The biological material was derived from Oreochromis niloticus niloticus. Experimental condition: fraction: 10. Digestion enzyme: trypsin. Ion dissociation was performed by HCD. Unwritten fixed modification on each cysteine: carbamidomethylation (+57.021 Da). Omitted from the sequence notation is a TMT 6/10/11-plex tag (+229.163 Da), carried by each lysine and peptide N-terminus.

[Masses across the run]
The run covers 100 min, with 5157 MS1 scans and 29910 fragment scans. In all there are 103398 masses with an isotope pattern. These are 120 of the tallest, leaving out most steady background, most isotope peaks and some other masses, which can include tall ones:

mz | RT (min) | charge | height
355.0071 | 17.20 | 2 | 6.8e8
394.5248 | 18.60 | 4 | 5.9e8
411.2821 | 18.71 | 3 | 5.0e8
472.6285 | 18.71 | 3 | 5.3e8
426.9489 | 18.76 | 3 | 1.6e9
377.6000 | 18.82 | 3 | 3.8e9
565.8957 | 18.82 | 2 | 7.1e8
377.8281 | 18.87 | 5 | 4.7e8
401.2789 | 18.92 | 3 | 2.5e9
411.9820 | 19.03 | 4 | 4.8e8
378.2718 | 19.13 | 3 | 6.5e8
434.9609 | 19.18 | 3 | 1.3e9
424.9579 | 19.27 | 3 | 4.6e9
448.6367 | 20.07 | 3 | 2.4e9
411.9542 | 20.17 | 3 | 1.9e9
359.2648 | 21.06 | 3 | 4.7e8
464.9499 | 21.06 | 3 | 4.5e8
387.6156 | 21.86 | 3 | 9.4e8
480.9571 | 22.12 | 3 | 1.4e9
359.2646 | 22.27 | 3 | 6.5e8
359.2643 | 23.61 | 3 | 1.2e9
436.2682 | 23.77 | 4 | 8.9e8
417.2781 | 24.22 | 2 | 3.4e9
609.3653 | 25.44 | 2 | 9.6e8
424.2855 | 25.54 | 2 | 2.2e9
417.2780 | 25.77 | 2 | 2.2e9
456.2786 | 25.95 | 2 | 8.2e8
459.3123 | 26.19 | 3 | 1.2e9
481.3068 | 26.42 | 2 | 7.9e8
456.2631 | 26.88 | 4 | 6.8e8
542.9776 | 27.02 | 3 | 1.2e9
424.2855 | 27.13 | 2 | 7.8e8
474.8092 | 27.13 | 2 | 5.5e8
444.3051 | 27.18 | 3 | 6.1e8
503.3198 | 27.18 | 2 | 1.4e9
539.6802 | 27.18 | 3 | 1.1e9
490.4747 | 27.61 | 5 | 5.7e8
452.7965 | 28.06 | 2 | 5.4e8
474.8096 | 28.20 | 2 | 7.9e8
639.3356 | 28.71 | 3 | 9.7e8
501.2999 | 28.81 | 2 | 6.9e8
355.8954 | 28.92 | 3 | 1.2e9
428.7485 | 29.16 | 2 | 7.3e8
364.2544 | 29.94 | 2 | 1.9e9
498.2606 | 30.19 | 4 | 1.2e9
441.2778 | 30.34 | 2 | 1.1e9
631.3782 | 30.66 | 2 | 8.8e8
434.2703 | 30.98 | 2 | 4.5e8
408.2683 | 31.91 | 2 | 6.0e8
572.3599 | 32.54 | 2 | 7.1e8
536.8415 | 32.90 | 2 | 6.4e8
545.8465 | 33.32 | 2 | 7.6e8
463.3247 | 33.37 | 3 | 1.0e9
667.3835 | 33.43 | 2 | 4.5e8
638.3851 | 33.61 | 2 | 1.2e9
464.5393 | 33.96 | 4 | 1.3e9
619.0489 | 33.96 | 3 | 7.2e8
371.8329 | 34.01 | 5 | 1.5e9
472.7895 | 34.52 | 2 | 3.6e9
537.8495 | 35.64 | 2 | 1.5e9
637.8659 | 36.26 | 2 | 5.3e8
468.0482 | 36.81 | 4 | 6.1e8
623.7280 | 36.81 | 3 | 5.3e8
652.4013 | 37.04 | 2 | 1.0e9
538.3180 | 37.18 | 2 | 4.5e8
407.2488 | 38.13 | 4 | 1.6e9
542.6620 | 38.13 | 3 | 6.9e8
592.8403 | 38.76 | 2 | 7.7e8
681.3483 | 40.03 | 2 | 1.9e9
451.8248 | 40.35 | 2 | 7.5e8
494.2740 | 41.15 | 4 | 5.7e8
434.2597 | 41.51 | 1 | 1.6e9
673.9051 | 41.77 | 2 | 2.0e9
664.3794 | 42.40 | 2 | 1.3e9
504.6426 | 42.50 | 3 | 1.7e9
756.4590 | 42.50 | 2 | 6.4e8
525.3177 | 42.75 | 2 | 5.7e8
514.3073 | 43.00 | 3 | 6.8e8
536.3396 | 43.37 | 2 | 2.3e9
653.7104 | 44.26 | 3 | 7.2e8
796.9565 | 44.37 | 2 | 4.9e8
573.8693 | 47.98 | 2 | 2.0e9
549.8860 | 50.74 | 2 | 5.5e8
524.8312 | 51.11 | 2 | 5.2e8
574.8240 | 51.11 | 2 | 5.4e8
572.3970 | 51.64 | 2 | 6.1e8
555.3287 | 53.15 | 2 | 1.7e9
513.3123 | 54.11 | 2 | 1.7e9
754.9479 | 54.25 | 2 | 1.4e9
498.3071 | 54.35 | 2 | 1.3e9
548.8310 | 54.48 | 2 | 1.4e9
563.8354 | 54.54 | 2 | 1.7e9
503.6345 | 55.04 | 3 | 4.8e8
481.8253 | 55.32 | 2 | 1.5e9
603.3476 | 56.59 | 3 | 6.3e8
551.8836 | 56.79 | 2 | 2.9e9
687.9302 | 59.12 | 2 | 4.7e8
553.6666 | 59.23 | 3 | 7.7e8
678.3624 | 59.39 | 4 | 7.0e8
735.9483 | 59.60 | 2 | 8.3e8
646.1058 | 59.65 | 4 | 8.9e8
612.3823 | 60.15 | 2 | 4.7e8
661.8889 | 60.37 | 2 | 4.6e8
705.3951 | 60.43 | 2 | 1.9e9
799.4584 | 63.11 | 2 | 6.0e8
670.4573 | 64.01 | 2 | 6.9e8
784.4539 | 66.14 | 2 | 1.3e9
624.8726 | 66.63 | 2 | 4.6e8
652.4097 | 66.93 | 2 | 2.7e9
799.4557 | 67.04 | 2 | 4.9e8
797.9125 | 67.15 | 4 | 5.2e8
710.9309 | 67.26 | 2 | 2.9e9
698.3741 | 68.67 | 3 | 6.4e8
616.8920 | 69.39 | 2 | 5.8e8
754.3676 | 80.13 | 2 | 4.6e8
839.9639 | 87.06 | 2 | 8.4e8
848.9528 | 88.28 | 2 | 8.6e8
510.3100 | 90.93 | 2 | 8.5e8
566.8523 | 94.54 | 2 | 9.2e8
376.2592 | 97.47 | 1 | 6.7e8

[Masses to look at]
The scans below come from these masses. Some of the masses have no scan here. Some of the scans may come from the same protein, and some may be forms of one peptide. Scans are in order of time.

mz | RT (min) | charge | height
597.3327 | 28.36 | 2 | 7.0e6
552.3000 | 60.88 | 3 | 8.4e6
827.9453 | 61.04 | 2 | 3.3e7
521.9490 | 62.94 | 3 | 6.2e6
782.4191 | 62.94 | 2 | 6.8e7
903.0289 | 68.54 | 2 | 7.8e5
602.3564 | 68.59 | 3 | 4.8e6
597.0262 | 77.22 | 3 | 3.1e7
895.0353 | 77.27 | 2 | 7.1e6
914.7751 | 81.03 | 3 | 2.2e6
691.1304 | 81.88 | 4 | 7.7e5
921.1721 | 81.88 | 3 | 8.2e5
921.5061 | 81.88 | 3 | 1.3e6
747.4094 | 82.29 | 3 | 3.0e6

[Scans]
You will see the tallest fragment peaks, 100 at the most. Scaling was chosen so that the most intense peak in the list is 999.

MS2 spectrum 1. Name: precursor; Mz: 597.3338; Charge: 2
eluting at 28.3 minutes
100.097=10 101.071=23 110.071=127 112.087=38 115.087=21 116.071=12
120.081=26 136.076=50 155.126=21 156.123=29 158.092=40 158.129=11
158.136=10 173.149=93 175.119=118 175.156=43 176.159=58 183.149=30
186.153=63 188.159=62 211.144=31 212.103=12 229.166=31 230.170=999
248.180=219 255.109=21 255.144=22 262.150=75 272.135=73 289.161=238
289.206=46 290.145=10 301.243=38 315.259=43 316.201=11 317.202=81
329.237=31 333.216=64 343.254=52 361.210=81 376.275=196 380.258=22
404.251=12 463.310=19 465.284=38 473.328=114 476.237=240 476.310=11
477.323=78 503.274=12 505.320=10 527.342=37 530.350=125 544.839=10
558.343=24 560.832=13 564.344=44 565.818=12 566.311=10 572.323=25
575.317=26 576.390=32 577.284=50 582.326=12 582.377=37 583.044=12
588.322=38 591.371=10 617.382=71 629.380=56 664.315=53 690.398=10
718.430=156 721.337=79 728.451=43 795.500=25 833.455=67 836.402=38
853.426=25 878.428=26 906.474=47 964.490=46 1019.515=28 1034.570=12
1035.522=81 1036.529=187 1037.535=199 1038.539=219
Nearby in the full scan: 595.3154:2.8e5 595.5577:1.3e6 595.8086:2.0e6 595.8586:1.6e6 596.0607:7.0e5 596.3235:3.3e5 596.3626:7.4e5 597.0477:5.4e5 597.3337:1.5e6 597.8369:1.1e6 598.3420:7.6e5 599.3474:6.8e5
Peptide candidates:
- MDTSGPK | 0.99
Source protein: Histone deacetylase 1 (HDAC1, I3JLI6)
Labelled peaks:
376.275	y1
473.328	y2
530.350	y3
617.382	y4
718.430	y5
833.455	y6
361.210	b1
476.237	b2
577.284	b3
664.315	b4
721.337	b5
333.216	a1
588.322	precursor-H2O(2+)
230.170	tag ion

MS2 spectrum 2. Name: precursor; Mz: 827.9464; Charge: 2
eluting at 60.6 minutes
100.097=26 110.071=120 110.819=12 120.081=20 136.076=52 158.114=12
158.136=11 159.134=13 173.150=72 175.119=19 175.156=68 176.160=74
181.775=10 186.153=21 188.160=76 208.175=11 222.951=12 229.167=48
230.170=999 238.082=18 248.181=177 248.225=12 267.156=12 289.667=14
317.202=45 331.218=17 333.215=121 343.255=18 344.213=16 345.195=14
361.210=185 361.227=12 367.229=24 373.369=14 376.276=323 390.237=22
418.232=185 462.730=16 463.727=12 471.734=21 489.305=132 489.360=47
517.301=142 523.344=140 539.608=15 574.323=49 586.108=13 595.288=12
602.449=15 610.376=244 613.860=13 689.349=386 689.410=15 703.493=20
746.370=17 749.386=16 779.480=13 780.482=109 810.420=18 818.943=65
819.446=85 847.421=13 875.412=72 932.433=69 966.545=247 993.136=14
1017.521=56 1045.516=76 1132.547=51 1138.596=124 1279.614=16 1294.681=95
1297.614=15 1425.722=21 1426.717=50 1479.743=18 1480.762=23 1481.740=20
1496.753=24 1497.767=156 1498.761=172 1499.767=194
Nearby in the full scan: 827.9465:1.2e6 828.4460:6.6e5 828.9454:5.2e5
Peptide candidates:
- MGVGDGEGISFK | 0.99
Source protein: S100/CaBP-9k-type calcium binding subdomain domain-containing protein (s100v2, A0A669D1W9)
Labelled peaks:
376.276	y1
523.344	y2
610.376	y3
780.482	y5
966.545	y7
1138.596	y9
1294.681	y11
361.210	b1
418.232	b2
517.301	b3
574.323	b4
689.349	b5
746.370	b6
875.412	b7
932.433	b8
1045.516	b9
1132.547	b10
1279.614	b11
333.215	a1
390.237	a2
489.305	a3
847.421	a7
1017.521	a9
818.943	precursor-H2O(2+)
120.081	imm(F)
230.170	tag ion
819.446	precursor-H2O(2+) 13C

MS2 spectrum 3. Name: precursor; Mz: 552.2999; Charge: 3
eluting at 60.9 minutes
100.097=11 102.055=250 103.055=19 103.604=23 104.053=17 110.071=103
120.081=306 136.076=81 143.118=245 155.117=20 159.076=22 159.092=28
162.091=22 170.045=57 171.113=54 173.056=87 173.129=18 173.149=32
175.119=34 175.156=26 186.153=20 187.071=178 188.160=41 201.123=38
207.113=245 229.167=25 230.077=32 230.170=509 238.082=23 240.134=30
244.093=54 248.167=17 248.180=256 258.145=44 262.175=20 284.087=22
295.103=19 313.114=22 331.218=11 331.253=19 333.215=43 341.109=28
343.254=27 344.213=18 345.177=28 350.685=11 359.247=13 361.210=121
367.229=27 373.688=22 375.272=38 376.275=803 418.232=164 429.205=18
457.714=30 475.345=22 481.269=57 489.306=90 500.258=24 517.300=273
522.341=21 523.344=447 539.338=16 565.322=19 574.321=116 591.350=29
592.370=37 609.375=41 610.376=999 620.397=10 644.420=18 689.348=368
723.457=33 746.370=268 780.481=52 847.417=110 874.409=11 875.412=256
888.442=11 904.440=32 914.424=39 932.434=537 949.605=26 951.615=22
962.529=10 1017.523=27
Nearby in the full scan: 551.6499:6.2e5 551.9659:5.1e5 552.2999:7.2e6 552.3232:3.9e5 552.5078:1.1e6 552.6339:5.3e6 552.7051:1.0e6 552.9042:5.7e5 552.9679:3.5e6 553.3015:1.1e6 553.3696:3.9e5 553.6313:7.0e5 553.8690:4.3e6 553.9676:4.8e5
The same neutral mass as scan 2, at another charge and at about the same time. Recurring here: that scan's b5, b6, b7, b8, y1, y2, y3 and y5.
Peptide candidates:
- MGVGDGEGISFK | 0.99
Source protein: S100/CaBP-9k-type calcium binding subdomain domain-containing protein (s100v2, A0A669D1W9)
Labelled peaks:
376.275	y1
523.344	y2
262.175	y2(2+)
610.376	y3
723.457	y4
780.481	y5
361.210	b1
418.232	b2
517.300	b3
574.321	b4
689.348	b5
746.370	b6
875.412	b7
932.434	b8
359.247	y1-NH3
592.370	y3-H2O
914.424	b8-H2O
333.215	a1
489.306	a3
847.417	a7
904.440	a8
143.118	int. GI-CO
159.076	int. GE-CO
171.113	int. GI
173.056	int. GD
173.129	int. IS-CO
187.071	int. GE
201.123	int. IS
230.077	int. GDG
240.134	int. GIS-H2O
244.093	int. GEG
258.145	int. GIS
102.055	imm(E)
104.053	imm(M)
120.081	imm(F)
230.170	tag ion

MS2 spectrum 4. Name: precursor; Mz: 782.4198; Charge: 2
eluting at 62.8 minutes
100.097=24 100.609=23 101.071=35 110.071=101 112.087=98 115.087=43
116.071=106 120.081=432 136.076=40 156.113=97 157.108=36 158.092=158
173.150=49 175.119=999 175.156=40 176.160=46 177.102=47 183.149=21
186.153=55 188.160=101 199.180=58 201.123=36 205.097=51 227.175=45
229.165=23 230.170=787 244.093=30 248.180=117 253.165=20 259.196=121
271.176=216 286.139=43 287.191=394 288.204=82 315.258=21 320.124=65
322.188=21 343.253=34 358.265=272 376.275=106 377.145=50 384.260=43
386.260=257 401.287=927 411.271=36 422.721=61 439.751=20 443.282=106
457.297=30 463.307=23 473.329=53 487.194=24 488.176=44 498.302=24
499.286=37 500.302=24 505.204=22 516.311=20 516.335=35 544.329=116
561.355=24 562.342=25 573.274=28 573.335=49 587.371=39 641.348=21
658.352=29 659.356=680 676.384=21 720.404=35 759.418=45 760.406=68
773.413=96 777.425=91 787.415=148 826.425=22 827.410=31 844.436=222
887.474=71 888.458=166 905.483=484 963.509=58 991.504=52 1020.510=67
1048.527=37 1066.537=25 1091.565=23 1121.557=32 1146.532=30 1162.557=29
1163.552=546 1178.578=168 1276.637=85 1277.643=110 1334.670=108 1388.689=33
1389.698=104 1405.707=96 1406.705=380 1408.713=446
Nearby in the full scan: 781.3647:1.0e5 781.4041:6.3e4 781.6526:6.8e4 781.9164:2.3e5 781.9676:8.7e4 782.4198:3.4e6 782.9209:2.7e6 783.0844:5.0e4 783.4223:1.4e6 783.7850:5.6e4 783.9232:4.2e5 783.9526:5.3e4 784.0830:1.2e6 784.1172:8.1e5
Peptide candidates:
- GVGTDQGFGDILR | 0.99
Source protein: S100/CaBP-9k-type calcium binding subdomain domain-containing protein (s100v2, A0A669D1W9)
Labelled peaks:
175.119	y1
288.204	y2
401.287	y3
516.311	y4
573.335	y5
720.404	y6
777.425	y7
905.483	y8
1020.510	y9
1121.557	y10
1178.578	y11
1277.643	y12
287.191	b1
386.260	b2
443.282	b3
544.329	b4
659.356	b5
787.415	b6
844.436	b7
991.504	b8
1048.527	b9
1163.552	b10
1276.637	b11
157.108	y1-H2O
158.092	y1-NH3
271.176	y2-NH3
384.260	y3-NH3
498.302	y4-H2O
499.286	y4-NH3
759.418	y7-H2O
760.406	y7-NH3
887.474	y8-H2O
888.458	y8-NH3
641.348	b5-H2O
826.425	b7-H2O
827.410	b7-NH3
1146.532	b10-NH3
259.196	a1
358.265	a2
516.335	a4
963.509	a8
773.413	precursor-H2O(2+)
177.102	int. GF-CO
199.180	int. IL-CO
205.097	int. GF
227.175	int. IL
244.093	int. DQ
286.139	int. GDI
320.124	int. FGD
377.145	int. GFGD
101.071	imm(Q)
112.087	imm(R-NH3)
120.081	imm(F)
230.170	tag ion

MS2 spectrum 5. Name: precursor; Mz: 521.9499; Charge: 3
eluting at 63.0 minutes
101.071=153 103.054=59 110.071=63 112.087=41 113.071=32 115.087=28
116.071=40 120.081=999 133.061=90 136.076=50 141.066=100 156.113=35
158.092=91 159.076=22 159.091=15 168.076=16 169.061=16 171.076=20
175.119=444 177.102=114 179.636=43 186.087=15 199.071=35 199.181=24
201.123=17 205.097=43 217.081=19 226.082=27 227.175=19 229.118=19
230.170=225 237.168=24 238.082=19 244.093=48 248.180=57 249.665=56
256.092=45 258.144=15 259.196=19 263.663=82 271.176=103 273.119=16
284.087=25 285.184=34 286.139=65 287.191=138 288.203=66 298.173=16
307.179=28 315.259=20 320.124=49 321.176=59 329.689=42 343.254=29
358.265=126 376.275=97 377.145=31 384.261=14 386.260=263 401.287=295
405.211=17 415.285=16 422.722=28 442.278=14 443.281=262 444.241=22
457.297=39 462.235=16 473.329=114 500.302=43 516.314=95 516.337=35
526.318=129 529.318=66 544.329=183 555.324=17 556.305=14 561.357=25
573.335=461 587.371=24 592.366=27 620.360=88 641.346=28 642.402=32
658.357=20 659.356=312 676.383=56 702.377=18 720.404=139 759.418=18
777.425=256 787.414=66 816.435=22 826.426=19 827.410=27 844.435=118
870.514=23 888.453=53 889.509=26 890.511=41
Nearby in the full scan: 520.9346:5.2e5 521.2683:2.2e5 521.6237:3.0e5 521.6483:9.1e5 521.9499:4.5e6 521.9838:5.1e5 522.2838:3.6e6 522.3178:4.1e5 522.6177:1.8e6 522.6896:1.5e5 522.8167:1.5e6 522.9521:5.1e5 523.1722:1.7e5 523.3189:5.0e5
The same neutral mass as scan 4, at another charge and at about the same time. The peaks in common include scan 4's b7, y1, y2, y3, y4, y5, y6 and y7.
Peptide candidates:
- GVGTDQGFGDILR | 0.99
Source protein: S100/CaBP-9k-type calcium binding subdomain domain-containing protein (s100v2, A0A669D1W9)
Labelled peaks:
175.119	y1
288.203	y2
401.287	y3
516.314	y4
573.335	y5
720.404	y6
777.425	y7
287.191	b1
386.260	b2
443.281	b3
544.329	b4
659.356	b5
787.414	b6
844.435	b7
158.092	y1-NH3
271.176	y2-NH3
384.261	y3-NH3
555.324	y5-H2O
556.305	y5-NH3
759.418	y7-H2O
888.453	y8-NH3
444.241	y8-H2O(2+)
526.318	b4-H2O
641.346	b5-H2O
826.426	b7-H2O
827.410	b7-NH3
259.196	a1
358.265	a2
415.285	a3
516.337	a4
816.435	a7
141.066	int. GT-H2O
159.076	int. GT
177.102	int. GF-CO
186.087	int. QG
199.071	int. TD-H2O
199.181	int. IL-CO
201.123	int. DI-CO
205.097	int. GF
217.081	int. TD
227.175	int. IL
229.118	int. DI
244.093	int. DQ
258.144	int. VGT
286.139	int. GDI
320.124	int. FGD
377.145	int. GFGD
101.071	imm(Q)
112.087	imm(R-NH3)
120.081	imm(F)
230.170	tag ion

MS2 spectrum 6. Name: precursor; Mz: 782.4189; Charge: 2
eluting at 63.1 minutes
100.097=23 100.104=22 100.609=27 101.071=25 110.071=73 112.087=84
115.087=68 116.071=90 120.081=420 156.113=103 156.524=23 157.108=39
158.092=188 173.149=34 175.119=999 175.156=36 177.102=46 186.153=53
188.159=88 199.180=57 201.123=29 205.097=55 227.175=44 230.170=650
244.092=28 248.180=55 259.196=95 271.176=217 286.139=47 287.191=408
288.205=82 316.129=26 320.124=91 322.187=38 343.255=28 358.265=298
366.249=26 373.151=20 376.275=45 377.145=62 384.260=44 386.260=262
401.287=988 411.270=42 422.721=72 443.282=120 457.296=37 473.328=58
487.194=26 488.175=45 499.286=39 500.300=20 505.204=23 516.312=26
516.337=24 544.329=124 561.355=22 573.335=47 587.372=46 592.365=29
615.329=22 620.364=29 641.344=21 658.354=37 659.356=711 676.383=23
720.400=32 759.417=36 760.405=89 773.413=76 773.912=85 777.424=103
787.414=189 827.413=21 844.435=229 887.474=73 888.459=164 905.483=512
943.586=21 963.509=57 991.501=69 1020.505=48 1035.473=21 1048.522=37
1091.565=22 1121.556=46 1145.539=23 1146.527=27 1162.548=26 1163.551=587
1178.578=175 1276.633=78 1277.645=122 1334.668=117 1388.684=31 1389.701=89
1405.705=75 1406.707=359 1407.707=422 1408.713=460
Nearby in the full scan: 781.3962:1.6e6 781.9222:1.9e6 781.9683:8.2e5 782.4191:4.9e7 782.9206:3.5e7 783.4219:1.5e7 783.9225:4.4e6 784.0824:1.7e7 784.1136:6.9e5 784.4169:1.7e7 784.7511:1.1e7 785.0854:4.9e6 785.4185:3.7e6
Same precursor as scan 4 and at about the same time. The peaks in common include that scan's y5, y6, y7, y8, y9, y10, y11 and y12.
Peptide candidates:
- GVGTDQGFGDILR | 0.99
Source protein: S100/CaBP-9k-type calcium binding subdomain domain-containing protein (s100v2, A0A669D1W9)
Labelled peaks:
175.119	y1
288.205	y2
401.287	y3
516.312	y4
573.335	y5
720.400	y6
777.424	y7
905.483	y8
1020.505	y9
1121.556	y10
1178.578	y11
1277.645	y12
287.191	b1
386.260	b2
443.282	b3
544.329	b4
659.356	b5
787.414	b6
844.435	b7
991.501	b8
1048.522	b9
1163.551	b10
1276.633	b11
157.108	y1-H2O
158.092	y1-NH3
271.176	y2-NH3
384.260	y3-NH3
499.286	y4-NH3
759.417	y7-H2O
887.474	y8-H2O
888.459	y8-NH3
641.344	b5-H2O
827.413	b7-NH3
1145.539	b10-H2O
1146.527	b10-NH3
259.196	a1
358.265	a2
516.337	a4
963.509	a8
773.413	precursor-H2O(2+)
773.912	precursor-NH3(2+)
177.102	int. GF-CO
199.180	int. IL-CO
205.097	int. GF
227.175	int. IL
244.092	int. DQ
286.139	int. GDI
320.124	int. FGD
377.145	int. GFGD
101.071	imm(Q)
112.087	imm(R-NH3)
120.081	imm(F)
230.170	tag ion

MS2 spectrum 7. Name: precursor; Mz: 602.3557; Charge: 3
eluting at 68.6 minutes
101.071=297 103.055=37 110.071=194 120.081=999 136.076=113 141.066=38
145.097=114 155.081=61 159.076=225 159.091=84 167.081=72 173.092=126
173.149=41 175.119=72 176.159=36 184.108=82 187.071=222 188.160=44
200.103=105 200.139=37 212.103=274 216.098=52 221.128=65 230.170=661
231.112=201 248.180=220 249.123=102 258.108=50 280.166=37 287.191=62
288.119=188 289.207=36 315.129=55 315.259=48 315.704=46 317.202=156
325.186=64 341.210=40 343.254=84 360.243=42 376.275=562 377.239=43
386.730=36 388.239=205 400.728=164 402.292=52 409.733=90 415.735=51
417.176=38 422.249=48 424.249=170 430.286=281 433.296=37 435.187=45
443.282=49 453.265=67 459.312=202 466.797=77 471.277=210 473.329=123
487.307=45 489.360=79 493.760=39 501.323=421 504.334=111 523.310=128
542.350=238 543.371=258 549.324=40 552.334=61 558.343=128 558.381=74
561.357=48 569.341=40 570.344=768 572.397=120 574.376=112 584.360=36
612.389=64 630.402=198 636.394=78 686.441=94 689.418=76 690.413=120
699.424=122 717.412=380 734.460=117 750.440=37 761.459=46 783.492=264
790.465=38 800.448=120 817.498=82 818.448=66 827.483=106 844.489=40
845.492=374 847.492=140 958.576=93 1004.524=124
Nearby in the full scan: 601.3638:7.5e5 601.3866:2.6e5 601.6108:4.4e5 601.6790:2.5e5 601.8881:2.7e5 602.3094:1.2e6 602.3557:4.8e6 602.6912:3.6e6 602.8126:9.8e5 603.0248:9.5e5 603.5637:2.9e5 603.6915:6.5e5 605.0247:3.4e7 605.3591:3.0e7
Peptide candidates:
- SLLSSQLPNLM[+15.9949]K | 0.99
Source protein: S100/CaBP-9k-type calcium binding subdomain domain-containing protein (s100v2, A0A669D1W9)
Labelled peaks:
376.275	y1
523.310	y2
636.394	y3
750.440	y4
847.492	y5
424.249	y5(2+)
317.202	b1
430.286	b2
543.371	b3
630.402	b4
845.492	b6
958.576	b7
459.312	y2-CH4SO
572.397	y3-CH4SO
686.441	y4-CH4SO
783.492	y5-CH4SO
415.735	y5-NH3(2+)
612.389	b4-H2O
699.424	b5-H2O
827.483	b6-H2O
289.207	a1
402.292	a2
817.498	a6
325.186	int. LPN
101.071	imm(Q)
230.170	tag ion

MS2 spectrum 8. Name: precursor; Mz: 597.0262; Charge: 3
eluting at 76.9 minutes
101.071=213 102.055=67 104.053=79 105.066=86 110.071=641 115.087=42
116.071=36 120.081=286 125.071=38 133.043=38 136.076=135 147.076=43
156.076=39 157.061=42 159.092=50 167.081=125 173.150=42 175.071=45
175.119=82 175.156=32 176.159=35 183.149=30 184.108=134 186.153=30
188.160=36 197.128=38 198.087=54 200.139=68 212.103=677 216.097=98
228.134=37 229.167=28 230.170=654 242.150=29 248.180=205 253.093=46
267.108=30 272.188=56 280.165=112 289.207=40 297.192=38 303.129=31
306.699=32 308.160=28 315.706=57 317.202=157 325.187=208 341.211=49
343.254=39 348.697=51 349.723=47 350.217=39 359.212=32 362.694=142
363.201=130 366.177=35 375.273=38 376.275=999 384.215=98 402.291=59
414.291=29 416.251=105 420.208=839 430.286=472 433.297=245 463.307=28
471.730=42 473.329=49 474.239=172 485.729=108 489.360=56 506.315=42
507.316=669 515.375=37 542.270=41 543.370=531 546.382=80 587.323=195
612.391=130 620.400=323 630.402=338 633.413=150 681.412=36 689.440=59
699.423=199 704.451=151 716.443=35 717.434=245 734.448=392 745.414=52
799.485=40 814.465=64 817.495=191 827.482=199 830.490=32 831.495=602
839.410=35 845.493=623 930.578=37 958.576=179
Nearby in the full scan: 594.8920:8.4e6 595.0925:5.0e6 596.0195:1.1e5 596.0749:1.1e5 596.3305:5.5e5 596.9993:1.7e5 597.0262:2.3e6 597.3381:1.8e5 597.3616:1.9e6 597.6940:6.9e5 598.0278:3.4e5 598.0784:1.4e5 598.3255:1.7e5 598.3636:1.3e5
Compared with scan 7, the neutral mass is about 15.99 Da lighter. Shared peaks include that scan's b1, b2, b3, b4, b6, b7 and y1. Moved by the same mass, divided by the ion's charge: scan 7's y2 to 507.316, y3 to 620.400, y4 to 734.448, y5 to 831.495, y5(2+) to 416.251.
Peptide candidates:
- SLLSSQLPNLMK | 0.99
Source protein: S100/CaBP-9k-type calcium binding subdomain domain-containing protein (s100v2, A0A669D1W9)
Labelled peaks:
376.275	y1
507.316	y2
620.400	y3
734.448	y4
831.495	y5
416.251	y5(2+)
317.202	b1
430.286	b2
543.370	b3
630.402	b4
717.434	b5
845.493	b6
958.576	b7
359.212	y4-NH3(2+)
814.465	y5-NH3
612.391	b4-H2O
699.423	b5-H2O
827.482	b6-H2O
289.207	a1
402.291	a2
515.375	a3
689.440	a5
817.495	a6
930.578	a7
147.076	int. SS-CO
157.061	int. SS-H2O
175.071	int. SS
184.108	int. PN-CO
198.087	int. SQ-H2O
200.139	int. NL-CO
212.103	int. PN
216.097	int. SQ
228.134	int. NL
242.150	int. QL
303.129	int. SSQ
325.187	int. LPN
101.071	imm(Q)
104.053	imm(M)
230.170	tag ion

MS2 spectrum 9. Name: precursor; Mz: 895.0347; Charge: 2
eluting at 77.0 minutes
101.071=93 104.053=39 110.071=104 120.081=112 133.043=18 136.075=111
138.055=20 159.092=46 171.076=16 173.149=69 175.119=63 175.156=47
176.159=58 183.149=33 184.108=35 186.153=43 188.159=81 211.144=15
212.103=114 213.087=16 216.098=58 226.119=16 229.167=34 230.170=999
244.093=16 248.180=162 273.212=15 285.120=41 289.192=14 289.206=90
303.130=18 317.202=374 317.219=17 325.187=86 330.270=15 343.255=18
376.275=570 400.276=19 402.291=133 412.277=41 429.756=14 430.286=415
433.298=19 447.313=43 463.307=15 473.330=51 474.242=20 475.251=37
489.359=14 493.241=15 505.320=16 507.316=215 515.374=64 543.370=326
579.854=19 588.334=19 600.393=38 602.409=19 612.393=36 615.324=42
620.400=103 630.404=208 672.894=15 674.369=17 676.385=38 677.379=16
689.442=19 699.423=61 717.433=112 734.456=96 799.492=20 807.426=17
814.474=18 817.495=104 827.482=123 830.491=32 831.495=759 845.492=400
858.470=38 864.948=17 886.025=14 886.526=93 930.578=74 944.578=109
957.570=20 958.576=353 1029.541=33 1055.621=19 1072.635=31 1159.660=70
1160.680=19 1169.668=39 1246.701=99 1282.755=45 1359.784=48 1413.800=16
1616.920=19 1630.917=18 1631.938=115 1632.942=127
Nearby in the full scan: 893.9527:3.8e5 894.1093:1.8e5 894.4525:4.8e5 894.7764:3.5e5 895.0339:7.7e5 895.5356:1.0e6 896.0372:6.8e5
The same neutral mass as scan 8, at another charge and at about the same time. Recurring here: scan 8's b4, b5, b6, b7, y1, y2, y3 and y5.
Peptide candidates:
- SLLSSQLPNLMK | 0.99
Source protein: S100/CaBP-9k-type calcium binding subdomain domain-containing protein (s100v2, A0A669D1W9)
Labelled peaks:
376.275	y1
507.316	y2
620.400	y3
831.495	y5
944.578	y6
1072.635	y7
1159.660	y8
1246.701	y9
1359.784	y10
317.202	b1
430.286	b2
543.370	b3
630.404	b4
717.433	b5
845.492	b6
958.576	b7
1055.621	b8
1169.668	b9
1282.755	b10
1413.800	b11
814.474	y5-NH3
412.277	b2-H2O
612.393	b4-H2O
699.423	b5-H2O
827.482	b6-H2O
289.206	a1
402.291	a2
515.374	a3
602.409	a4
689.442	a5
817.495	a6
930.578	a7
886.025	precursor-H2O(2+)
886.526	precursor-NH3(2+)
183.149	int. LP-CO
184.108	int. PN-CO
211.144	int. LP
212.103	int. PN
216.098	int. SQ
285.120	int. SSQ-H2O
303.130	int. SSQ
325.187	int. LPN
101.071	imm(Q)
104.053	imm(M)
230.170	tag ion

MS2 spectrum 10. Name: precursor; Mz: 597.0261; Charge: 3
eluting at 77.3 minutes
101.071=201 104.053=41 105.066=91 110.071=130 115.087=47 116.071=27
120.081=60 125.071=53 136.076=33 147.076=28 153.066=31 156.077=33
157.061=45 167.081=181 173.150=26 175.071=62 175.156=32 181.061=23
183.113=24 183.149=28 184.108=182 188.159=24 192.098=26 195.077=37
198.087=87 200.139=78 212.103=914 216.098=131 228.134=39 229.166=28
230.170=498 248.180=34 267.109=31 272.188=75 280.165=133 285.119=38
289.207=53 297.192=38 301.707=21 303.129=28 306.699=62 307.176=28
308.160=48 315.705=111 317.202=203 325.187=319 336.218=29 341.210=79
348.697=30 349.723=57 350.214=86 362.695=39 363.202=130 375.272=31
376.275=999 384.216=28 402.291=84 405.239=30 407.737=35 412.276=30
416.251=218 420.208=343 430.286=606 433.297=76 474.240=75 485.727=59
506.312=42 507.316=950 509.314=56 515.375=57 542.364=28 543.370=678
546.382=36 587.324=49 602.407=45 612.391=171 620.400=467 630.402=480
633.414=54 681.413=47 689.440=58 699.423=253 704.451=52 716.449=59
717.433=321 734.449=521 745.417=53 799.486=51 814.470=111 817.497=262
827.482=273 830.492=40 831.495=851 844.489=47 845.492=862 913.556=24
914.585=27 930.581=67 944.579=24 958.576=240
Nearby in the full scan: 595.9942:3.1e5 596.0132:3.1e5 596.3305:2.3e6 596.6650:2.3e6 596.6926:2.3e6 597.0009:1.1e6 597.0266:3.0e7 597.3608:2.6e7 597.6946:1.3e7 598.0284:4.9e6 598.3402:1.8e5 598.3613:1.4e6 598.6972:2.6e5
The same precursor as scan 8 and at about the same time. Recurring here: that scan's b6, b7, y1, y2, y3, y4, y5 and y5(2+).
Peptide candidates:
- SLLSSQLPNLMK | 0.99
Source protein: S100/CaBP-9k-type calcium binding subdomain domain-containing protein (s100v2, A0A669D1W9)
Labelled peaks:
376.275	y1
507.316	y2
620.400	y3
734.449	y4
831.495	y5
416.251	y5(2+)
944.579	y6
317.202	b1
430.286	b2
543.370	b3
630.402	b4
717.433	b5
845.492	b6
958.576	b7
814.470	y5-NH3
407.737	y5-NH3(2+)
412.276	b2-H2O
612.391	b4-H2O
699.423	b5-H2O
827.482	b6-H2O
289.207	a1
402.291	a2
515.375	a3
602.407	a4
689.440	a5
817.497	a6
930.581	a7
147.076	int. SS-CO
157.061	int. SS-H2O
175.071	int. SS
184.108	int. PN-CO
198.087	int. SQ-H2O
200.139	int. NL-CO
212.103	int. PN
216.098	int. SQ
228.134	int. NL
285.119	int. SSQ-H2O
303.129	int. SSQ
325.187	int. LPN
101.071	imm(Q)
104.053	imm(M)
230.170	tag ion

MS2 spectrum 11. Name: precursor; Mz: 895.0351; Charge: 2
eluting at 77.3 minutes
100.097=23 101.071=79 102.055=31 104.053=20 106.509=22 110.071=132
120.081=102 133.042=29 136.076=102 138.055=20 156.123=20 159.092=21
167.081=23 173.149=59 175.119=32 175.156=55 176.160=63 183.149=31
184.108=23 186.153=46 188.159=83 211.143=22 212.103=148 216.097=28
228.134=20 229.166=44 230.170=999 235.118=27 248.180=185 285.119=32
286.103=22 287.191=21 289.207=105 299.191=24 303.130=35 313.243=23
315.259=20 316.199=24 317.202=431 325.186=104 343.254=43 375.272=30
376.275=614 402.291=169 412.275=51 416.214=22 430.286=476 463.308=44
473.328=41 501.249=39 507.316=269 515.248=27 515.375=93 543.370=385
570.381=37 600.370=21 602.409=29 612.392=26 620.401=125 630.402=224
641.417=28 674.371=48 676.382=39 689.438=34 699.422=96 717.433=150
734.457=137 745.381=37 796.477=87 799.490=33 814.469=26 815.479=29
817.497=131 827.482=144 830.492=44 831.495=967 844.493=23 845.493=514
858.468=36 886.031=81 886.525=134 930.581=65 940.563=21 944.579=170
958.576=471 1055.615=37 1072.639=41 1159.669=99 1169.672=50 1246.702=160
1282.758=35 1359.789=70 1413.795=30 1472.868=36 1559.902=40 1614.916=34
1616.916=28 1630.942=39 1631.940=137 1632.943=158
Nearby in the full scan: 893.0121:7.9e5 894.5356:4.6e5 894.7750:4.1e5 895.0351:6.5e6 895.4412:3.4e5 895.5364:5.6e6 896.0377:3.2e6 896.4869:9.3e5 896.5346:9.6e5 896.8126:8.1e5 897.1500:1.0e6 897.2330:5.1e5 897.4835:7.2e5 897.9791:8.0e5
Same precursor as scan 9 and at about the same time. Shared peaks include that scan's y2, y3, y5, y6, y7, y8, y9 and y10.
Peptide candidates:
- SLLSSQLPNLMK | 0.99
Source protein: S100/CaBP-9k-type calcium binding subdomain domain-containing protein (s100v2, A0A669D1W9)
Labelled peaks:
376.275	y1
507.316	y2
620.401	y3
831.495	y5
944.579	y6
1072.639	y7
1159.669	y8
1246.702	y9
1359.789	y10
1472.868	y11
317.202	b1
430.286	b2
543.370	b3
630.402	b4
717.433	b5
845.493	b6
958.576	b7
1169.672	b9
1282.758	b10
1413.795	b11
814.469	y5-NH3
412.275	b2-H2O
612.392	b4-H2O
699.422	b5-H2O
827.482	b6-H2O
940.563	b7-H2O
289.207	a1
402.291	a2
515.375	a3
602.409	a4
689.438	a5
817.497	a6
930.581	a7
886.031	precursor-H2O(2+)
886.525	precursor-NH3(2+)
183.149	int. LP-CO
184.108	int. PN-CO
211.143	int. LP
212.103	int. PN
216.097	int. SQ
228.134	int. NL
285.119	int. SSQ-H2O
303.130	int. SSQ
325.186	int. LPN
416.214	int. LSSQ
101.071	imm(Q)
104.053	imm(M)
230.170	tag ion

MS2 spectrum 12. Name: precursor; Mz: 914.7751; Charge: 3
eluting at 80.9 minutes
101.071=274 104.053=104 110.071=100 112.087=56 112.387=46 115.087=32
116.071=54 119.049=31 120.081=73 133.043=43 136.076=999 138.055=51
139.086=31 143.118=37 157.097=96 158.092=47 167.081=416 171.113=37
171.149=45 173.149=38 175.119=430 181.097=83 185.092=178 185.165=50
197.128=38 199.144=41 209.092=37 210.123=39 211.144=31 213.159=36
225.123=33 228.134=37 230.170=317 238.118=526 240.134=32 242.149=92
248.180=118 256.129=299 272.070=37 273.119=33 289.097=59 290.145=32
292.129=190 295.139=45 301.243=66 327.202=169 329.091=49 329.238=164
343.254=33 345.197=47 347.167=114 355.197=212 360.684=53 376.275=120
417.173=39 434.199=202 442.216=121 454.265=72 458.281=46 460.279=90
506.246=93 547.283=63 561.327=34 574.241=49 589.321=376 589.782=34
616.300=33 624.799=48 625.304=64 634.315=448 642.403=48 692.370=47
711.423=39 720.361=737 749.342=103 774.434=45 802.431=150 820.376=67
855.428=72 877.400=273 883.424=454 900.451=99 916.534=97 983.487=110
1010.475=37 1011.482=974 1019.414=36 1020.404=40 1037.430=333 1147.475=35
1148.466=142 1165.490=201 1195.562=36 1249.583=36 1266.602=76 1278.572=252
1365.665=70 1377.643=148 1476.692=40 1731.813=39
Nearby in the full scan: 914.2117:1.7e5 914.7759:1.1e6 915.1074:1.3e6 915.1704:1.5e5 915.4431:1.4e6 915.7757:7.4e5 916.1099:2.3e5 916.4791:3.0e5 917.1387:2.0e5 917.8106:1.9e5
Peptide candidates:
- VMEMYQPSAVVLQCGADSLSGDR | 0.99
Source protein: Histone deacetylase 1 (HDAC1, I3JLI6)
Labelled peaks:
175.119	y1
290.145	y2
347.167	y3
434.199	y4
547.283	y5
634.315	y6
749.342	y7
820.376	y8
877.400	y9
1037.430	y10
1165.490	y11
1278.572	y12
1377.643	y13
329.238	b1
460.279	b2
589.321	b3
720.361	b4
883.424	b5
1011.482	b6
1195.562	b8
1266.602	b9
1365.665	b10
158.092	y1-NH3
273.119	y2-NH3
417.173	y4-NH3
209.092	y4-NH3(2+)
616.300	y6-H2O
1019.414	y10-H2O
1020.404	y10-NH3
1147.475	y11-H2O
1148.466	y11-NH3
574.241	y11-H2O(2+)
1249.583	b9-NH3
301.243	a1
561.327	a3
692.370	a4
855.428	a5
983.487	a6
143.118	int. AV-CO
157.097	int. PS-CO
167.081	int. PS-H2O
171.113	int. AV
171.149	int. VV-CO
185.092	int. PS
185.165	int. VL-CO
199.144	int. VV
213.159	int. VL
238.118	int. PSA-H2O
242.149	int. LQ
256.129	int. PSA
289.097	int. QC
292.129	int. YQ
355.197	int. PSAV
454.265	int. PSAVV
101.071	imm(Q)
104.053	imm(M)
112.087	imm(R-NH3)
133.043	imm(C(cam))
136.076	imm(Y)
230.170	tag ion

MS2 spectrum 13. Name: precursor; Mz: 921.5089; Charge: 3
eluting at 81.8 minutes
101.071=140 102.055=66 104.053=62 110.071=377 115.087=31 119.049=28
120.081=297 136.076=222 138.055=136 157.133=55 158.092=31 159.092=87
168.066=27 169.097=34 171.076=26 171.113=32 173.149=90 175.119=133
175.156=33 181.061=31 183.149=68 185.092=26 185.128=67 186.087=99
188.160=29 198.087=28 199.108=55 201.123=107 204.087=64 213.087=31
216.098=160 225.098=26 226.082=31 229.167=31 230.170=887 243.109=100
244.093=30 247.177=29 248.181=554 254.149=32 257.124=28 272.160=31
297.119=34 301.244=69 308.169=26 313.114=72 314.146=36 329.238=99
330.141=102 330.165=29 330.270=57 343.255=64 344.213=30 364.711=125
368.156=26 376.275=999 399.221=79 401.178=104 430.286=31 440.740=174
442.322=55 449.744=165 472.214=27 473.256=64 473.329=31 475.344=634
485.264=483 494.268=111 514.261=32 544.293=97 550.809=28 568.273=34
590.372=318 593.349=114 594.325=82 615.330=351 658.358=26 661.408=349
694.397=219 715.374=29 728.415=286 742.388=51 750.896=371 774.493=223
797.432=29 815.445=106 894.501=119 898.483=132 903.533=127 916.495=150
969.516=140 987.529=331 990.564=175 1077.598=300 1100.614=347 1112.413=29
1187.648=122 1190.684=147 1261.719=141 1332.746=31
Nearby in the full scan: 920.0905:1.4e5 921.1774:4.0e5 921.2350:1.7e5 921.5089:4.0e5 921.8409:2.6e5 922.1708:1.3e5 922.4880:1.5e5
Peptide candidates:
- NEAALSTALSQNAALSSELADVK picked at isotope +1 | 0.99
Source protein: Lamin B2 (LMNB2, A0A669DUM8)
Labelled peaks:
376.275	y1
475.344	y2
590.372	y3
661.408	y4
774.493	y5
903.533	y6
990.564	y7
1077.598	y8
1190.684	y9
1261.719	y10
1332.746	y11
344.213	b1
473.256	b2
544.293	b3
615.330	b4
728.415	b5
815.445	b6
916.495	b7
987.529	b8
1100.614	b9
1187.648	b10
797.432	b6-H2O
898.483	b7-H2O
969.516	b8-H2O
157.133	int. AL-CO
158.092	int. NA-CO
185.128	int. AL
186.087	int. NA
198.087	int. SQ-H2O
201.123	int. LS
216.098	int. SQ
243.109	int. QN
254.149	int. ALS-H2O
257.124	int. NAA
272.160	int. ALS
314.146	int. QNA
330.141	int. SQN
330.165	int. SEL
399.221	int. LADV
401.178	int. SQNA
101.071	imm(Q)
102.055	imm(E)
230.170	tag ion

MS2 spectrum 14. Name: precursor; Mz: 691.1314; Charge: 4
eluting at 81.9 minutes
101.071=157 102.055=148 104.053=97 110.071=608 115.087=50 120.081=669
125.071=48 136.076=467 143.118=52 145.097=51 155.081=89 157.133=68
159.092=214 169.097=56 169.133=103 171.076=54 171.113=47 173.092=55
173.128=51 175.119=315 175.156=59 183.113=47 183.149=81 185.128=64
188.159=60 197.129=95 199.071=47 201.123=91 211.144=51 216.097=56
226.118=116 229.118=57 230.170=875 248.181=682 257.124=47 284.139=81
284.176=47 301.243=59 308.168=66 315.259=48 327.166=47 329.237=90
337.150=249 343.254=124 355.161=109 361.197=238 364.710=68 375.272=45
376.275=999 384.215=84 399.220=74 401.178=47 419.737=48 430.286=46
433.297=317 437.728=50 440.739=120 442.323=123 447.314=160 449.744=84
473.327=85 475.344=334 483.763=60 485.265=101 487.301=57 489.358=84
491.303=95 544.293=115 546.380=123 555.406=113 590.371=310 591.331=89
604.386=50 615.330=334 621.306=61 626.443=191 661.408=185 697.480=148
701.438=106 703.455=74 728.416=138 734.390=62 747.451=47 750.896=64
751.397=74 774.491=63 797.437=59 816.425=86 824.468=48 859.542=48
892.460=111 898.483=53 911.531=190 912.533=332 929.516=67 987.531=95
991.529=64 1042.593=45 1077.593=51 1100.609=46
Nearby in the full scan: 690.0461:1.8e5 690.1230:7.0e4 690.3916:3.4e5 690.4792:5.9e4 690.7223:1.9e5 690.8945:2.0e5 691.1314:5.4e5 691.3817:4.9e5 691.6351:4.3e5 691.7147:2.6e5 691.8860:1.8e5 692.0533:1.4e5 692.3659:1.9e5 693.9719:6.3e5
Peptide candidates:
- NEAALSTALSQNAALSSELADVK | 0.99
Source protein: Lamin B2 (LMNB2, A0A669DUM8)
Labelled peaks:
376.275	y1
475.344	y2
590.371	y3
661.408	y4
774.491	y5
1077.593	y8
544.293	b3
615.330	b4
728.416	b5
987.531	b8
1100.609	b9
797.437	b6-H2O
898.483	b7-H2O
257.124	int. NAA
401.178	int. SQNA
101.071	imm(Q)
102.055	imm(E)
230.170	tag ion

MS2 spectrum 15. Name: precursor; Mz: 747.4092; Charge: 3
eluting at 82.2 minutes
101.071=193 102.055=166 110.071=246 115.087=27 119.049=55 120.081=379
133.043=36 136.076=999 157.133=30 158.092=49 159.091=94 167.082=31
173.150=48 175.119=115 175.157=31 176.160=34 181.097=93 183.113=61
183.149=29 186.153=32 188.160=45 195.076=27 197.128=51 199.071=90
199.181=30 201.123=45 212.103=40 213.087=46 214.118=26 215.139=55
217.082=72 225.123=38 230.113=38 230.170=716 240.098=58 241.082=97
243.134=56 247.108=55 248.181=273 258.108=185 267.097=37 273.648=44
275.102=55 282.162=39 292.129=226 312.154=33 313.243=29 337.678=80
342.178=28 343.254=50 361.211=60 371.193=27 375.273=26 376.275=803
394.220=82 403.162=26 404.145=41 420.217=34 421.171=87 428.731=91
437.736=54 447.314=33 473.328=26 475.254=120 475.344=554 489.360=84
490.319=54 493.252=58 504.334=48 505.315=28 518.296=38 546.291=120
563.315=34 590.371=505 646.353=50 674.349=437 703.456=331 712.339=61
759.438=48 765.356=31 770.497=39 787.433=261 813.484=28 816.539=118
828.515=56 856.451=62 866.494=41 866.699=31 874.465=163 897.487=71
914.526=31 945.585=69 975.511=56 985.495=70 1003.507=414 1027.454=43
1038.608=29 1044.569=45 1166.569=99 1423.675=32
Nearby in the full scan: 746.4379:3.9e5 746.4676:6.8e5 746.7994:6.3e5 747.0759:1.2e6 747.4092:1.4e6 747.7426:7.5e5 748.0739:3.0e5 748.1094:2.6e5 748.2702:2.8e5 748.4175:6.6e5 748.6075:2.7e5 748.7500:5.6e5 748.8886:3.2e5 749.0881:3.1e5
Peptide candidates:
- MNAQLSEYQELLDVK picked at isotope +1 | 0.99
Source protein: Lamin B2 (LMNB2, A0A669DUM8)
Labelled peaks:
376.275	y1
475.344	y2
590.371	y3
703.456	y4
816.539	y5
945.585	y6
361.211	b1
475.254	b2
546.291	b3
674.349	b4
787.433	b5
874.465	b6
1003.507	b7
1166.569	b8
1423.675	b10
856.451	b6-H2O
985.495	b7-H2O
518.296	a3
646.353	a4
759.438	a5
975.511	a7
183.113	int. LS-H2O
199.071	int. SE-H2O
201.123	int. LS
215.139	int. EL-CO
217.082	int. SE
225.123	int. EL-H2O
230.113	int. QE-CO
240.098	int. QE-H2O
243.134	int. EL
258.108	int. QE
292.129	int. YQ
371.193	int. QEL
403.162	int. EYQ-H2O
421.171	int. EYQ
101.071	imm(Q)
102.055	imm(E)
136.076	imm(Y)
230.170	tag ion

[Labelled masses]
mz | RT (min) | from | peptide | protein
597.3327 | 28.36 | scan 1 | MDTSGPK | HDAC1
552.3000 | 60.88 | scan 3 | MGVGDGEGISFK | s100v2
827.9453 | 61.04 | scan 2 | MGVGDGEGISFK | s100v2
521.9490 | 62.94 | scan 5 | GVGTDQGFGDILR | s100v2
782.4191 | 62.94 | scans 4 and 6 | GVGTDQGFGDILR | s100v2
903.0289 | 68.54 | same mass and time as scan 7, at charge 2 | SLLSSQLPNLM[+15.9949]K | s100v2
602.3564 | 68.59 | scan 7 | SLLSSQLPNLM[+15.9949]K | s100v2
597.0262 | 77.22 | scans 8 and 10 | SLLSSQLPNLMK | s100v2
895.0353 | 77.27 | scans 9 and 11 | SLLSSQLPNLMK | s100v2
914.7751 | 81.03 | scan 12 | VMEMYQPSAVVLQCGADSLSGDR | HDAC1
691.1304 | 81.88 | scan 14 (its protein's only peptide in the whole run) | NEAALSTALSQNAALSSELADVK | LMNB2 (rests on one peptide)
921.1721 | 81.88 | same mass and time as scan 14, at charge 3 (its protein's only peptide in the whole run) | NEAALSTALSQNAALSSELADVK | LMNB2 (rests on one peptide)
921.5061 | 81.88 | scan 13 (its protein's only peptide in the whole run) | NEAALSTALSQNAALSSELADVK picked at isotope +1 | LMNB2 (rests on one peptide)
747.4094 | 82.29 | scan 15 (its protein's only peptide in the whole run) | MNAQLSEYQELLDVK picked at isotope +1 | LMNB2 (rests on one peptide)

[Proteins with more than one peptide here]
- Scans 1 and 12: 2 peptides of Histone deacetylase 1 (HDAC1, I3JLI6). These scans cover residues 248-270 and 470-476 of its 482 residues.
- Scans 2, 3, 4, 5, 6, 7, 8, 9, 10 and 11: 3 peptides of S100/CaBP-9k-type calcium binding subdomain domain-containing protein (s100v2, A0A669D1W9). These scans cover residues 65-89 and 91-102 of its 132 residues.
- Scans 13, 14 and 15: 2 peptides of Lamin B2 (LMNB2, A0A669DUM8). These scans cover residues 158-180 and 366-380 of its 616 residues.